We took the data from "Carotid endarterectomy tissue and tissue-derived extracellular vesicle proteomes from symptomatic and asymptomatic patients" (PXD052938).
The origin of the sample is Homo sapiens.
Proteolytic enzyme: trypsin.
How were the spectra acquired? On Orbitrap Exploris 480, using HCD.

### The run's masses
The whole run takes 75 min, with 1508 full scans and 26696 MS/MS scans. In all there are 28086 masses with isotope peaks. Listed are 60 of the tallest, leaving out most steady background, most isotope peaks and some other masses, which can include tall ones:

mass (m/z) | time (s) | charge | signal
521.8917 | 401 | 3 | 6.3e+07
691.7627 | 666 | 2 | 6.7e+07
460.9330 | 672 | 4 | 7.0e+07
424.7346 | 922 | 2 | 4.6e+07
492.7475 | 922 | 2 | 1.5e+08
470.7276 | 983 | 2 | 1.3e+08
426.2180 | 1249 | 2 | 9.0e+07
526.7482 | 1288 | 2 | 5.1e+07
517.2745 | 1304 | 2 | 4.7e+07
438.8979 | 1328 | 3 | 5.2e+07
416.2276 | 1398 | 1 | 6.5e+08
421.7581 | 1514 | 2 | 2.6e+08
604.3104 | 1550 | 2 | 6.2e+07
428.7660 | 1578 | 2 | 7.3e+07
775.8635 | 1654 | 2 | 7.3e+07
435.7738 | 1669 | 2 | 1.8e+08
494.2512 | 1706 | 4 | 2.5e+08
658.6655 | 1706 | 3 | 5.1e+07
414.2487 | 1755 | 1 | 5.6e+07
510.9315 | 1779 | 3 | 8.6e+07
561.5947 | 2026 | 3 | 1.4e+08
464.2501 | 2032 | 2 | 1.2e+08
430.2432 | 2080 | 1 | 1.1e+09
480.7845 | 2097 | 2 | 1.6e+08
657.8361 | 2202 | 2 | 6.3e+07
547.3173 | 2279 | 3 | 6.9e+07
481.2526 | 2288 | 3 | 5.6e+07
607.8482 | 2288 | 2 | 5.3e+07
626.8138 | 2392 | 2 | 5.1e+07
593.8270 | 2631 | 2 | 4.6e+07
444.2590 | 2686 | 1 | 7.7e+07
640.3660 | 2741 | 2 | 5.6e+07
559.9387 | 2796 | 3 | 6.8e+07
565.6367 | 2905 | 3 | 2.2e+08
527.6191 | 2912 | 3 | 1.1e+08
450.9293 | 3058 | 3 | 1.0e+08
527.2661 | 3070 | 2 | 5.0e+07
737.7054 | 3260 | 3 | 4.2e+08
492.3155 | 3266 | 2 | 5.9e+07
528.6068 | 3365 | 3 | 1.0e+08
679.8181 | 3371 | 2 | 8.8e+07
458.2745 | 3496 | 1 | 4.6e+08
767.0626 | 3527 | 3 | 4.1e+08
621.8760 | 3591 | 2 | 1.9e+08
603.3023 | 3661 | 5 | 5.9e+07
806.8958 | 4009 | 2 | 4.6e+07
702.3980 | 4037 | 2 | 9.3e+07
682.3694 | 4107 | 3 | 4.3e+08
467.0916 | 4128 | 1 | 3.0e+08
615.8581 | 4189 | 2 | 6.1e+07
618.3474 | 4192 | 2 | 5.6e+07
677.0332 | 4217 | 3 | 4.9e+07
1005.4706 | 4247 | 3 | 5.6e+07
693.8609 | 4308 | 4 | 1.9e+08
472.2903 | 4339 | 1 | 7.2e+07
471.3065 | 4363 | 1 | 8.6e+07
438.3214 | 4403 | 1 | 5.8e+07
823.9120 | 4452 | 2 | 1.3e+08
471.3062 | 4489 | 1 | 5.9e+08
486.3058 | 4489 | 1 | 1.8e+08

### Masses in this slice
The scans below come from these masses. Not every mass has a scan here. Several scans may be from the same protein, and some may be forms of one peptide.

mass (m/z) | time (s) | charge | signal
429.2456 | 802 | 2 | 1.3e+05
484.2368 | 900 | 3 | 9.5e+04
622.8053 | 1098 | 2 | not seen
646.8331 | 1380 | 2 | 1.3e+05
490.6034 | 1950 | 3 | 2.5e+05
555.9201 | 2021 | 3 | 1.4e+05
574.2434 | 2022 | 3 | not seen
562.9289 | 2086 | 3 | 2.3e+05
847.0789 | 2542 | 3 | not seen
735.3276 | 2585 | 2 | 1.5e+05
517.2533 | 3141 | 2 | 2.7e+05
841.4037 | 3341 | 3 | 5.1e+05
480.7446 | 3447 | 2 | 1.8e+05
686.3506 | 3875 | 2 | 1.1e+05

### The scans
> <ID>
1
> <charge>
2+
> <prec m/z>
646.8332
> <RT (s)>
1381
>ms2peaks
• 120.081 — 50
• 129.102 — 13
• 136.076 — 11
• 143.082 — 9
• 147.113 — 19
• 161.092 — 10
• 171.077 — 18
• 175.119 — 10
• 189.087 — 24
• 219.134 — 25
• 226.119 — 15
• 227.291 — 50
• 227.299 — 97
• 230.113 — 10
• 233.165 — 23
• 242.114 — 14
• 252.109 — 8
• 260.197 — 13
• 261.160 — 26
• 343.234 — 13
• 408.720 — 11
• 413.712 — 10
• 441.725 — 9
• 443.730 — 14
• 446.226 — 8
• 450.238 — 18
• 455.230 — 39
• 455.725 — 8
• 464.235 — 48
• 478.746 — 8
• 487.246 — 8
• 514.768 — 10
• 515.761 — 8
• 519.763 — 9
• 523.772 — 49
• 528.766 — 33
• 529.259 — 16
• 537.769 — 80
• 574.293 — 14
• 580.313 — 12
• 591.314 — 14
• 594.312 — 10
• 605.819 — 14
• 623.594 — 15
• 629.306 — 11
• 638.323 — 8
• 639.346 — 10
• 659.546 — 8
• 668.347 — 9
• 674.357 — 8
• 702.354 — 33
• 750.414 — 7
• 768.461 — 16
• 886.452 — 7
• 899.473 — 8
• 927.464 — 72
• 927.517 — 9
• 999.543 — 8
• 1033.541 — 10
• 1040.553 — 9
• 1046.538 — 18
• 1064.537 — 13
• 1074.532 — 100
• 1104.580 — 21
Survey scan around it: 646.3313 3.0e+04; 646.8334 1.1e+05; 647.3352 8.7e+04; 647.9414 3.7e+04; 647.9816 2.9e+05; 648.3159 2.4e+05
First choice: TSAGTRQPQFIS
Confidence in the match: 0.99
Other contenders: none
Protein: Vitronectin (VTN, P04004)
Fragment annotation:
219.134 → y2
591.314 → y5
1033.541 → y9
1104.580 → y10
189.087 → b2
574.293 → b6
702.354 → b7
927.464 → b9
464.235 → b9(2+)
1074.532 → b10
537.769 → b10(2+)
594.312 → b11(2+)
171.077 → b2-18
242.114 → b3-18
455.230 → b9-18(2+)
455.725 → b9-17(2+)
528.766 → b10-18(2+)
529.259 → b10-17(2+)
161.092 → a2
674.357 → a7
899.473 → a9
1046.538 → a10
638.323 → parent-17(2+)
226.119 → internal-QP
230.113 → internal-AGT
233.165 → internal-FI-28
261.160 → internal-FI
120.081 → F immonium

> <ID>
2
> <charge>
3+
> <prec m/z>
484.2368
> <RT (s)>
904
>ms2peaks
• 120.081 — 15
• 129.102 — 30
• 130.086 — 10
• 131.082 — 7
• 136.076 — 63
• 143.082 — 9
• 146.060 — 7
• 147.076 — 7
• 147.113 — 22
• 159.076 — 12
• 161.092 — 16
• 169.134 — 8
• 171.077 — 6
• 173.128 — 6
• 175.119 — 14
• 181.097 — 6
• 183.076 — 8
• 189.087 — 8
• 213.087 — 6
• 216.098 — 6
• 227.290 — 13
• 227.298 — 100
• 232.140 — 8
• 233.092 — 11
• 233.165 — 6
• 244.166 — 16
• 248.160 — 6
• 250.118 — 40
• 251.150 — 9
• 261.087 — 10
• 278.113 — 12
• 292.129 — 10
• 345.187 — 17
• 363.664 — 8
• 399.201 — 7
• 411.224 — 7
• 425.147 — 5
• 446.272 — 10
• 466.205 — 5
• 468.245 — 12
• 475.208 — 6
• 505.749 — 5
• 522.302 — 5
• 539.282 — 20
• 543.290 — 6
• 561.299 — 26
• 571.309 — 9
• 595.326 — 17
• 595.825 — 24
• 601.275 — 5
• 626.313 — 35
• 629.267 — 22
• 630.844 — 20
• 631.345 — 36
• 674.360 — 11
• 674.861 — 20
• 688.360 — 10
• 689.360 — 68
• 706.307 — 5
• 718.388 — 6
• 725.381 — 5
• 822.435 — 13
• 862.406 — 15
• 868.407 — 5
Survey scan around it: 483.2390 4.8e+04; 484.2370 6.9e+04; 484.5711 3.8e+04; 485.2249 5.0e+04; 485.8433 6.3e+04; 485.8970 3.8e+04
First choice: AQEHYPVSAGYTK
Confidence in the match: 0.99
Other contenders: none
Protein: Lipoprotein lipase (LPL, P06858)
Fragment annotation:
147.113 → y1
248.160 → y2
411.224 → y3
468.245 → y4
539.282 → y5
626.313 → y6
725.381 → y7
822.435 → y8
466.205 → b4
629.267 → b5
363.664 → b6(2+)
129.102 → y1-18
130.086 → y1-17
183.076 → b2-17
601.275 → a5
216.098 → internal-SAG
292.129 → internal-AGY
136.076 → Y immonium

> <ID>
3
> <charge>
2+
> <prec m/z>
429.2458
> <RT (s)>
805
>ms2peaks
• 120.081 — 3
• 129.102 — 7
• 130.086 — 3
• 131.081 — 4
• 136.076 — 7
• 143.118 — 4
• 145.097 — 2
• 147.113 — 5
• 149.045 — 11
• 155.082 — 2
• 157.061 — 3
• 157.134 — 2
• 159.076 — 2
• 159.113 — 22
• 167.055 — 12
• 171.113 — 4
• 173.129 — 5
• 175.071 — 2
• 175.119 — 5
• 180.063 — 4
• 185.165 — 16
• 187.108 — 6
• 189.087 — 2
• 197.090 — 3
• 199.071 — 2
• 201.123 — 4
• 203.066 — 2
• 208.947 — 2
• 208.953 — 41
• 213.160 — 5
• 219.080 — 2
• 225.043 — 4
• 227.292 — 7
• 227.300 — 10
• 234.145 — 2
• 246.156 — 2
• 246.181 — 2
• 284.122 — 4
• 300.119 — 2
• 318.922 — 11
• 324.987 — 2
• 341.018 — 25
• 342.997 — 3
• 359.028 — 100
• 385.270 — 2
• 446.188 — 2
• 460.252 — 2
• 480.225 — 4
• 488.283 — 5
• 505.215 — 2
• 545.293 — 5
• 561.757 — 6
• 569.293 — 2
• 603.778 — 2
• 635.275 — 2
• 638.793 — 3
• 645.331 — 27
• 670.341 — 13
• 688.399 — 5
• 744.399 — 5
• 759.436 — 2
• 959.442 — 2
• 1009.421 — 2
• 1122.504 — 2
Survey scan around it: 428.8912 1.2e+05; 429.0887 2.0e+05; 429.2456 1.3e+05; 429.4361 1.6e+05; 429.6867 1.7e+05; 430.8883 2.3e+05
First choice: LVGQDVAR
Confidence in the match: 0.90
Other contenders: none
Protein: Lipoprotein lipase (LPL, P06858)
Fragment annotation:
175.119 → y1
246.156 → y2
460.252 → y4
645.331 → y6
744.399 → y7
213.160 → b2
185.165 → a2

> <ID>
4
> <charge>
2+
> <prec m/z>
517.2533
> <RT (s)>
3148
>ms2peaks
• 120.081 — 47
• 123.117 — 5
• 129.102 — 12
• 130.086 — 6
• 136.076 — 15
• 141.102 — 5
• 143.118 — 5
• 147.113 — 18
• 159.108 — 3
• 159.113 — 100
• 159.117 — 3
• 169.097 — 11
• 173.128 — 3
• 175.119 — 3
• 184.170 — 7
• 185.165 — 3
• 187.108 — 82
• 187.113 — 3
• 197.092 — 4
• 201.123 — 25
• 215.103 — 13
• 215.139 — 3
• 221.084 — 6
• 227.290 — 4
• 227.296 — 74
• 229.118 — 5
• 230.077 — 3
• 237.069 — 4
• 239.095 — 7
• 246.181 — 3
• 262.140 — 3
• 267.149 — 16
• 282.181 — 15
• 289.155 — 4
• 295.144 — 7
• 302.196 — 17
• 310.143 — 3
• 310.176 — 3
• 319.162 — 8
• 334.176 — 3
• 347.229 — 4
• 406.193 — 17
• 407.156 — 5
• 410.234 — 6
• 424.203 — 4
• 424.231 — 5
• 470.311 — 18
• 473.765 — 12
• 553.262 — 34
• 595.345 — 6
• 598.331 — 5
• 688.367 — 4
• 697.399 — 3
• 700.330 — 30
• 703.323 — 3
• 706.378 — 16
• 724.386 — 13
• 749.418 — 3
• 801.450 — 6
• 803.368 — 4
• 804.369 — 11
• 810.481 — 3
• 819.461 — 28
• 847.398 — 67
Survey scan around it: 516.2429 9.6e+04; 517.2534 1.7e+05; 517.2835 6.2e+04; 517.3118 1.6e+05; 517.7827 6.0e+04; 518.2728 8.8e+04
First choice: SVFFFSGDK
Confidence in the match: 0.99
Other contenders: none
Protein: Vitronectin (VTN, P04004)
Fragment annotation:
147.113 → y1
262.140 → y2
319.162 → y3
406.193 → y4
553.262 → y5
700.330 → y6
847.398 → y7
424.203 → y7(2+)
187.108 → b2
334.176 → b3
129.102 → y1-18
130.086 → y1-17
169.097 → b2-18
159.113 → a2
267.149 → internal-FF-28
295.144 → internal-FF
407.156 → internal-FSGD
120.081 → F immonium

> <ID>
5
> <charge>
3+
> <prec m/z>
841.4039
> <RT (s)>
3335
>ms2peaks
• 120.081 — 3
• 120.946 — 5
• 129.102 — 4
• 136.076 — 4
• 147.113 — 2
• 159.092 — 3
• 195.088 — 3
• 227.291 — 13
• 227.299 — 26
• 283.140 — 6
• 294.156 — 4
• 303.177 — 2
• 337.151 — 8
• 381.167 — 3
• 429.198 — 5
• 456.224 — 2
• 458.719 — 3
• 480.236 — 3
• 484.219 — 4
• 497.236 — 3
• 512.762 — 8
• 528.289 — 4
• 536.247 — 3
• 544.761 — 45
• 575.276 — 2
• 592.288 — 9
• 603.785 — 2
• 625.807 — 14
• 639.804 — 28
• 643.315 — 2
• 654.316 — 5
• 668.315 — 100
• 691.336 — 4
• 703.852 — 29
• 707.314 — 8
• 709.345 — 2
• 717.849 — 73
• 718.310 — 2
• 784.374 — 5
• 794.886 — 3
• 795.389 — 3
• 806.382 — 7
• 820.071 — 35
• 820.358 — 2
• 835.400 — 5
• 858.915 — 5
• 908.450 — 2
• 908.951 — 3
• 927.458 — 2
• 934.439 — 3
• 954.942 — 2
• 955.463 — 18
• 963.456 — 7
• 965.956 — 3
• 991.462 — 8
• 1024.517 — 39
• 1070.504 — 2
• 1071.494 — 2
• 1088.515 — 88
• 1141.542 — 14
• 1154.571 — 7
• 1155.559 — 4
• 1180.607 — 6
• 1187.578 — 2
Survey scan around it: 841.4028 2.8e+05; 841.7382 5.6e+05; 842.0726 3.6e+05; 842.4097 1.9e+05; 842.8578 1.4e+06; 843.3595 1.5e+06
First choice: (pyro)-QPQFISRDWHGVPGQVDAAM(ox)AGR
Confidence in the match: 0.99
Other contenders: none
Protein: Vitronectin (VTN, P04004)
Fragment annotation:
303.177 → y3
592.288 → y6
707.314 → y7
806.382 → y8
934.439 → y9
991.462 → y10
1088.515 → y11
544.761 → y11(2+)
1187.578 → y12
691.336 → y14(2+)
784.374 → y15(2+)
963.456 → y18(2+)
337.151 → b3
484.219 → b4
955.463 → b8
1141.542 → b9
639.804 → b10(2+)
668.315 → b11(2+)
717.849 → b12(2+)
794.886 → b14(2+)
858.915 → b15(2+)
908.450 → b16(2+)
965.956 → b17(2+)
528.289 → y6-64
643.315 → y7-64
458.719 → y9-18(2+)
927.458 → y10-64
1024.517 → y11-64
1070.504 → y11-18
1071.494 → y11-17
512.762 → y11-64(2+)
536.247 → y11-17(2+)
1180.607 → y13-64
954.942 → y18-17(2+)
456.224 → a4
820.071 → parent-64(3+)
835.400 → parent-18(3+)
195.088 → internal-HG
283.140 → internal-PGQ
294.156 → internal-HGV
381.167 → internal-WHG
480.236 → internal-WHGV
497.236 → internal-PGQVD
120.081 → F immonium
159.092 → W immonium
795.389 → b14(2+)+i
908.951 → b16(2+)+i

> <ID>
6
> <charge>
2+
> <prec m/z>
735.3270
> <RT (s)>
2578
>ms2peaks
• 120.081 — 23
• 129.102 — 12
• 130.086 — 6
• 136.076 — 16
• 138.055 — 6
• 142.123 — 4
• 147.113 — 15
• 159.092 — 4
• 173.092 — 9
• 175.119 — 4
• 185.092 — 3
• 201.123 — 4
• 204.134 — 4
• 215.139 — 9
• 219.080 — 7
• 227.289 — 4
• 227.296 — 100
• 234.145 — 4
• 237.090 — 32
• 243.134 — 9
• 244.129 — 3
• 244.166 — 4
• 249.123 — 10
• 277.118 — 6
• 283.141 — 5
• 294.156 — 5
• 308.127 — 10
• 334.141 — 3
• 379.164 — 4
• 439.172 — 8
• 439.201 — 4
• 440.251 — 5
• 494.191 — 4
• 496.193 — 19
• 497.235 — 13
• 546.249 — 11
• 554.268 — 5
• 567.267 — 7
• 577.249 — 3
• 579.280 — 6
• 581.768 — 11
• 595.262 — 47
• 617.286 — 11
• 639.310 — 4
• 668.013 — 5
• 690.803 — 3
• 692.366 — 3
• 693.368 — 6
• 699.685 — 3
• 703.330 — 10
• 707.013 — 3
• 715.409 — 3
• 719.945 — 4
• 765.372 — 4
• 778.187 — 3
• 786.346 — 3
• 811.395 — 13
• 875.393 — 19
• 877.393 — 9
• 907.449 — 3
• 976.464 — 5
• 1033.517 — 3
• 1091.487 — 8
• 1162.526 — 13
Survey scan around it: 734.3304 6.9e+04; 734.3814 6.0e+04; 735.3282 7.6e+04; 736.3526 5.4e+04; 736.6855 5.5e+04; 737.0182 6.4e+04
First choice: DWHGVPGQVDAAM(ox)A
Confidence in the match: 0.99
Other contenders: none
Protein: Vitronectin (VTN, P04004)
Fragment annotation:
237.090 → y2
308.127 → y3
379.164 → y4
494.191 → y5
875.393 → y9
439.172 → b3
496.193 → b4
595.262 → b5
877.393 → b8
439.201 → b8(2+)
976.464 → b9
1091.487 → b10
546.249 → b10(2+)
1162.526 → b11
581.768 → b11(2+)
617.286 → b12(2+)
690.803 → b13(2+)
173.092 → y2-64
219.080 → y2-18
244.129 → y3-64
811.395 → y9-64
577.249 → b5-18
567.267 → a5
703.330 → parent-64(2+)
283.141 → internal-PGQ
294.156 → internal-HGV
497.235 → internal-PGQVD
159.092 → W immonium

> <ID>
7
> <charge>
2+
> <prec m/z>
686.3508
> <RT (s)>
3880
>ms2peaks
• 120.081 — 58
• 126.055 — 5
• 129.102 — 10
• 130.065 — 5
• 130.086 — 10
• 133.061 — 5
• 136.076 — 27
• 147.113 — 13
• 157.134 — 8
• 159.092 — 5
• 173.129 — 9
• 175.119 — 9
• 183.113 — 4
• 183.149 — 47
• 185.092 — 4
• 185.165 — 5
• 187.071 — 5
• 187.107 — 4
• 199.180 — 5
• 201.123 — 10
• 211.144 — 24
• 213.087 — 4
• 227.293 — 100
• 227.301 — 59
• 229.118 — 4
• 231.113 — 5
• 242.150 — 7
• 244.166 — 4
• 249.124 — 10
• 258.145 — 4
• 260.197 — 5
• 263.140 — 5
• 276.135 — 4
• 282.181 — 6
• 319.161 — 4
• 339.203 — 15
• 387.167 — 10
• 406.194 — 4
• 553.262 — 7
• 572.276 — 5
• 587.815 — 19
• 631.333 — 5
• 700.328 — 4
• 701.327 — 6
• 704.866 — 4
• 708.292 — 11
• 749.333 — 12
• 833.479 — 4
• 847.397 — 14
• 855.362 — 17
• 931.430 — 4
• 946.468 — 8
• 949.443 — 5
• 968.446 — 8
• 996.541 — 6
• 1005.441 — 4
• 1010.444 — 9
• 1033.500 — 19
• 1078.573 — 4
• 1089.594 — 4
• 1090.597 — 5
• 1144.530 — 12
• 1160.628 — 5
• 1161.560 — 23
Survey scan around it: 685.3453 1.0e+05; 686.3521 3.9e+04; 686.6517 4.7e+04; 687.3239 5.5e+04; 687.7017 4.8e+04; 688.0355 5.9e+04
Against scan 4, this peptide measures about 338.20 Da heavier. The peaks in common include that scan's y1, y3, y4, y5, y6 and y7.
First choice: PIQSVFFFSGDK
Confidence in the match: 0.99
Other contenders: none
Protein: Vitronectin (VTN, P04004)
Fragment annotation:
147.113 → y1
319.161 → y3
406.194 → y4
553.262 → y5
700.328 → y6
847.397 → y7
946.468 → y8
1033.500 → y9
1161.560 → y10
211.144 → b2
339.203 → b3
129.102 → y1-18
130.086 → y1-17
1144.530 → y10-17
572.276 → y10-18(2+)
183.149 → a2
120.081 → F immonium

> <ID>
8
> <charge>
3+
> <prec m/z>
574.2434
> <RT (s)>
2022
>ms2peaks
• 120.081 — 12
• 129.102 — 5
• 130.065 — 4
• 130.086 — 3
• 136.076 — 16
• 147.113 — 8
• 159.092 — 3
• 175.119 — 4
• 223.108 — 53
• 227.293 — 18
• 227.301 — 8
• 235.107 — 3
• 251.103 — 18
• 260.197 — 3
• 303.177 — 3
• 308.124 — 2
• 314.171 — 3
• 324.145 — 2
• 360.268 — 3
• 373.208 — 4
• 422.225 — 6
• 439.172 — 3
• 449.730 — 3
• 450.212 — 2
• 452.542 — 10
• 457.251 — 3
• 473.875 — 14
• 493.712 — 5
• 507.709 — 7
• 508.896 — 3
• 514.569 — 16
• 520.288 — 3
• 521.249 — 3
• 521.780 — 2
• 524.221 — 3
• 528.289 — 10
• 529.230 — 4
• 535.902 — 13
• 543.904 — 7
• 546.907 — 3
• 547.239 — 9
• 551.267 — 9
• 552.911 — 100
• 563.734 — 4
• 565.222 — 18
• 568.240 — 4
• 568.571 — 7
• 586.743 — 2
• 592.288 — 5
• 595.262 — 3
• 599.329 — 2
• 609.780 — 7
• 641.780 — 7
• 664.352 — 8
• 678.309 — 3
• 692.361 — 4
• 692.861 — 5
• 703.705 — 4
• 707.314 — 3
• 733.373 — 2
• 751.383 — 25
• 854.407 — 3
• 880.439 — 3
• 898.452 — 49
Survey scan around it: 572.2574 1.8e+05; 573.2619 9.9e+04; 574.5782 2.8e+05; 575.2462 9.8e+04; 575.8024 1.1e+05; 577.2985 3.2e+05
First choice: not identified

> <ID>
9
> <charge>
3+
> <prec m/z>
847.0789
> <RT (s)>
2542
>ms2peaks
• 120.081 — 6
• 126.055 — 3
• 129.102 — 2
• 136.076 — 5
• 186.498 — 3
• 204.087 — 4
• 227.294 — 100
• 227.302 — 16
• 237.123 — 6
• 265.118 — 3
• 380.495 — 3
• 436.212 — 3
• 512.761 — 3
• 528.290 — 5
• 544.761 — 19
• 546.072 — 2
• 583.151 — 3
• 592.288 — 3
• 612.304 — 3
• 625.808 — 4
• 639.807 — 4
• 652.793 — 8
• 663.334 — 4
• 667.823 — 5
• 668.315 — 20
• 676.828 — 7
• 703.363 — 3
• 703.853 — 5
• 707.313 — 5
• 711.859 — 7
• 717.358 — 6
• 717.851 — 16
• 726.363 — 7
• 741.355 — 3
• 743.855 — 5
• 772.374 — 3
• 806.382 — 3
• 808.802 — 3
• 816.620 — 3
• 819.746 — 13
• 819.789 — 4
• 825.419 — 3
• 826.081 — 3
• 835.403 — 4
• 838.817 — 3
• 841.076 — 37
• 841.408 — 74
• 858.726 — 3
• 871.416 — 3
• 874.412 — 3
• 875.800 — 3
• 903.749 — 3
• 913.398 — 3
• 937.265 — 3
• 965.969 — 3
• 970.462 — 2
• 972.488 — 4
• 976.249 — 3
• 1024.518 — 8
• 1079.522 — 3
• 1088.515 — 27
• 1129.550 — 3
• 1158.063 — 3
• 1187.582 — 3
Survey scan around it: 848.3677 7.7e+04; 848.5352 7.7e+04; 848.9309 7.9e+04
Relative to scan 5, this peptide measures about 17.02 Da heavier. Shared peaks include scan 5's y6, y7, y8, y11, y11(2+) and y12. Moved by the same mass, divided by the ion's charge: scan 5's b8 to 972.488, b11(2+) to 676.828, b12(2+) to 726.363.
First choice: QPQFISRDWHGVPGQVDAAM(ox)AGR
Confidence in the match: 0.90
Other contenders: none
Protein: Vitronectin (VTN, P04004)
Fragment annotation:
592.288 → y6
707.313 → y7
806.382 → y8
1088.515 → y11
544.761 → y11(2+)
1187.582 → y12
972.488 → b8
676.828 → b11(2+)
726.363 → b12(2+)
528.290 → y6-64
1024.518 → y11-64
512.761 → y11-64(2+)
639.807 → b10-17(2+)
667.823 → b11-18(2+)
668.315 → b11-17(2+)
717.358 → b12-18(2+)
717.851 → b12-17(2+)
965.969 → b17-17(2+)
841.076 → parent-18(3+)
841.408 → parent-17(3+)
120.081 → F immonium

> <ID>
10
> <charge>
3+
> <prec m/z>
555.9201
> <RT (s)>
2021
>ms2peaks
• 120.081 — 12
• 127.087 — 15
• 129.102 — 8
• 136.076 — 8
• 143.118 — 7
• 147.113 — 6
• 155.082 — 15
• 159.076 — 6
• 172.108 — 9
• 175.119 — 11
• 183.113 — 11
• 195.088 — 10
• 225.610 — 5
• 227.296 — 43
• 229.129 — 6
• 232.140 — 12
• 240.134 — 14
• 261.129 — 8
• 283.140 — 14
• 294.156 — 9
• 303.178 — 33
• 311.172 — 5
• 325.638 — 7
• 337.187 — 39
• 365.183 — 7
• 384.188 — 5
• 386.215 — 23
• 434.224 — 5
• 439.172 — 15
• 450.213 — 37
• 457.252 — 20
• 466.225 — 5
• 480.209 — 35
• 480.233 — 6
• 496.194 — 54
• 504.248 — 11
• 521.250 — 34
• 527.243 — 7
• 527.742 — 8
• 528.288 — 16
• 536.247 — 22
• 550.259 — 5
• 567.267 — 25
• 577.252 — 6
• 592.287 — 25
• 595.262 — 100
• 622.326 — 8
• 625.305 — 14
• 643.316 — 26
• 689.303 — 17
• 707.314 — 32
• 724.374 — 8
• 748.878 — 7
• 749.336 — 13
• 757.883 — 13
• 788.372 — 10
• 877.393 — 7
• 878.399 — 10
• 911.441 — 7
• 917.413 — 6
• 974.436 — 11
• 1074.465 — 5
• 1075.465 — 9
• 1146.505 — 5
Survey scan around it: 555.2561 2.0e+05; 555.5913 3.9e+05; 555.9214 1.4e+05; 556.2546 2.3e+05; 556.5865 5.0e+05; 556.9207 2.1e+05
Against scan 6, this peptide measures about 196.10 Da heavier. Recurring here: scan 6's b3, b4 and b5.
First choice: DWHGVPGQ(-nh3)VDAAM(ox)AGR
Confidence in the match: 0.65
Other contenders: none
Protein: Vitronectin (VTN, P04004), if the peptide is right
Fragment annotation:
175.119 → y1
232.140 → y2
303.178 → y3
450.213 → y4
225.610 → y4(2+)
521.250 → y5
261.129 → y5(2+)
592.287 → y6
707.314 → y7
917.413 → y9
974.436 → y10
536.247 → y11(2+)
439.172 → b3
496.194 → b4
595.262 → b5
749.336 → b7
1074.465 → b10
386.215 → y4-64
457.252 → y5-64
229.129 → y5-64(2+)
528.288 → y6-64
643.316 → y7-64
689.303 → y7-18
788.372 → y8-18
504.248 → y11-64(2+)
527.243 → y11-18(2+)
577.252 → b5-18
567.267 → a5
127.087 → internal-PG-28
155.082 → internal-PG
195.088 → internal-HG
294.156 → internal-HGV
311.172 → internal-GVPG
365.183 → internal-VPGQ(-nh3)
480.209 → internal-PGQ(-nh3)VD
480.233 → internal-WHGV
527.742 → y11-18(2+)+i

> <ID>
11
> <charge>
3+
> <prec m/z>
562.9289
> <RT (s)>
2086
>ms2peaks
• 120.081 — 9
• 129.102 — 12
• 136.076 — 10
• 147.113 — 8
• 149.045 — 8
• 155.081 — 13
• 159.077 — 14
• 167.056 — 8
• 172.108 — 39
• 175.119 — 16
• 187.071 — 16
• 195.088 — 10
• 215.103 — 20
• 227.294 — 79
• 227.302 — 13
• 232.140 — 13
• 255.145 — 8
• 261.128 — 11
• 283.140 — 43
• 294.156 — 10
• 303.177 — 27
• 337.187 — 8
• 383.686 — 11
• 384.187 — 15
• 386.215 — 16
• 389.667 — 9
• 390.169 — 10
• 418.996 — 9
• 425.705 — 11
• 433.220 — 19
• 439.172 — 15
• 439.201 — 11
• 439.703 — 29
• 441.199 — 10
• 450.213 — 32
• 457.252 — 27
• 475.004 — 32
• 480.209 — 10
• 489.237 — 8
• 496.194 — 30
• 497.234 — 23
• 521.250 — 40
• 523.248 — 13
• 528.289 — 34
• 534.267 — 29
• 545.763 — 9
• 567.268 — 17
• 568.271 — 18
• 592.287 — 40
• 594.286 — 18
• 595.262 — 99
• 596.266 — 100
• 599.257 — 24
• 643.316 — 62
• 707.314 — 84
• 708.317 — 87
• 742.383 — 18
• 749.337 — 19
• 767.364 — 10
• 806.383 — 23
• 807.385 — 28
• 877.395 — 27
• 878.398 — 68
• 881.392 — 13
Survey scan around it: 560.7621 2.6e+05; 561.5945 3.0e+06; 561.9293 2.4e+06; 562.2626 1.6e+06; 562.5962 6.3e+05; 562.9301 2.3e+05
First choice: no confident match

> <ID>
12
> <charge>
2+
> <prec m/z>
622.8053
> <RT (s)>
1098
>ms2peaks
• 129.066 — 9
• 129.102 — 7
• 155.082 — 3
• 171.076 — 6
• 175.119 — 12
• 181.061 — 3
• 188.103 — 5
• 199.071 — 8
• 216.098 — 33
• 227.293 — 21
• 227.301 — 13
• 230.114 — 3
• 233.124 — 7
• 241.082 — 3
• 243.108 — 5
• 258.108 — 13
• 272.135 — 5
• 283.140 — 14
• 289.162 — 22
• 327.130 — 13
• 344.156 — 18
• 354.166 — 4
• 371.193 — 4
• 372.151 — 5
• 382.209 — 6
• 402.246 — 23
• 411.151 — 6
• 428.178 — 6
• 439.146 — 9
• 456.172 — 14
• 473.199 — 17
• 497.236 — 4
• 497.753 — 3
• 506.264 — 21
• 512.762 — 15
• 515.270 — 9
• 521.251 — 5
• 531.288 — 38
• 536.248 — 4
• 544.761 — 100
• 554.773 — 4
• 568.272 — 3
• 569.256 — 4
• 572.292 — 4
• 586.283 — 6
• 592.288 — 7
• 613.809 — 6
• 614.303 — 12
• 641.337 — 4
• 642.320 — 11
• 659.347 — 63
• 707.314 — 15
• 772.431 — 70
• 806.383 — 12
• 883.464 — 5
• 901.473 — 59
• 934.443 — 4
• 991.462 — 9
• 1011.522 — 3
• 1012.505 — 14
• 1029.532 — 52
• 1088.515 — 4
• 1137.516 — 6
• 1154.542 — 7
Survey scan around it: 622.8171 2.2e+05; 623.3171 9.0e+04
Relative to scan 9, the neutral mass is about 1294.62 Da lighter. Shared peaks include scan 9's y6, y7, y8, y11 and y11(2+).
First choice: GVPGQVDAAM(ox)AGR
Confidence in the match: 0.99
Other contenders: none
Protein: Vitronectin (VTN, P04004)
Fragment annotation:
175.119 → y1
521.251 → y5
592.288 → y6
707.314 → y7
806.383 → y8
934.443 → y9
991.462 → y10
1088.515 → y11
544.761 → y11(2+)
512.762 → y11-64(2+)
536.248 → y11-17(2+)
129.102 → a2
258.108 → internal-DAA
283.140 → internal-PGQ
382.209 → internal-VPGQ
497.236 → internal-PGQVD
568.272 → internal-PGQVDA

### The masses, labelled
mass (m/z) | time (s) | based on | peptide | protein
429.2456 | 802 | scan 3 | LVGQDVAR | LPL
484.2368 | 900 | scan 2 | AQEHYPVSAGYTK | LPL
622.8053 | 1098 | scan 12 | GVPGQVDAAM(ox)AGR | VTN
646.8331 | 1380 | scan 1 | TSAGTRQPQFIS | VTN
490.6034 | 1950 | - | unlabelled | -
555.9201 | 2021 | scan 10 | DWHGVPGQ(-nh3)VDAAM(ox)AGR (uncertain) | VTN, if the peptide is right
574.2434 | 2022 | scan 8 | unlabelled | -
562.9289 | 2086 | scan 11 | unlabelled | -
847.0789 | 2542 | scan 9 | QPQFISRDWHGVPGQVDAAM(ox)AGR | VTN
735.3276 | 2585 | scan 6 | DWHGVPGQVDAAM(ox)A | VTN
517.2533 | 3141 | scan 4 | SVFFFSGDK | VTN
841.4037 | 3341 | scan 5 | (pyro)-QPQFISRDWHGVPGQVDAAM(ox)AGR | VTN
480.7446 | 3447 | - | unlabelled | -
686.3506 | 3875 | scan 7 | PIQSVFFFSGDK | VTN

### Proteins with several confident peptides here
- Scans 1, 4, 5, 6, 7, 9 and 12: 6 peptides of Vitronectin (VTN, P04004). These scans cover residues 325-353 and 432-443 of its 478 residues. Scan 10 may belong here too.
- Scans 2 and 3: 2 peptides of Lipoprotein lipase (LPL, P06858). These scans cover residues 117-137 of its 475 residues.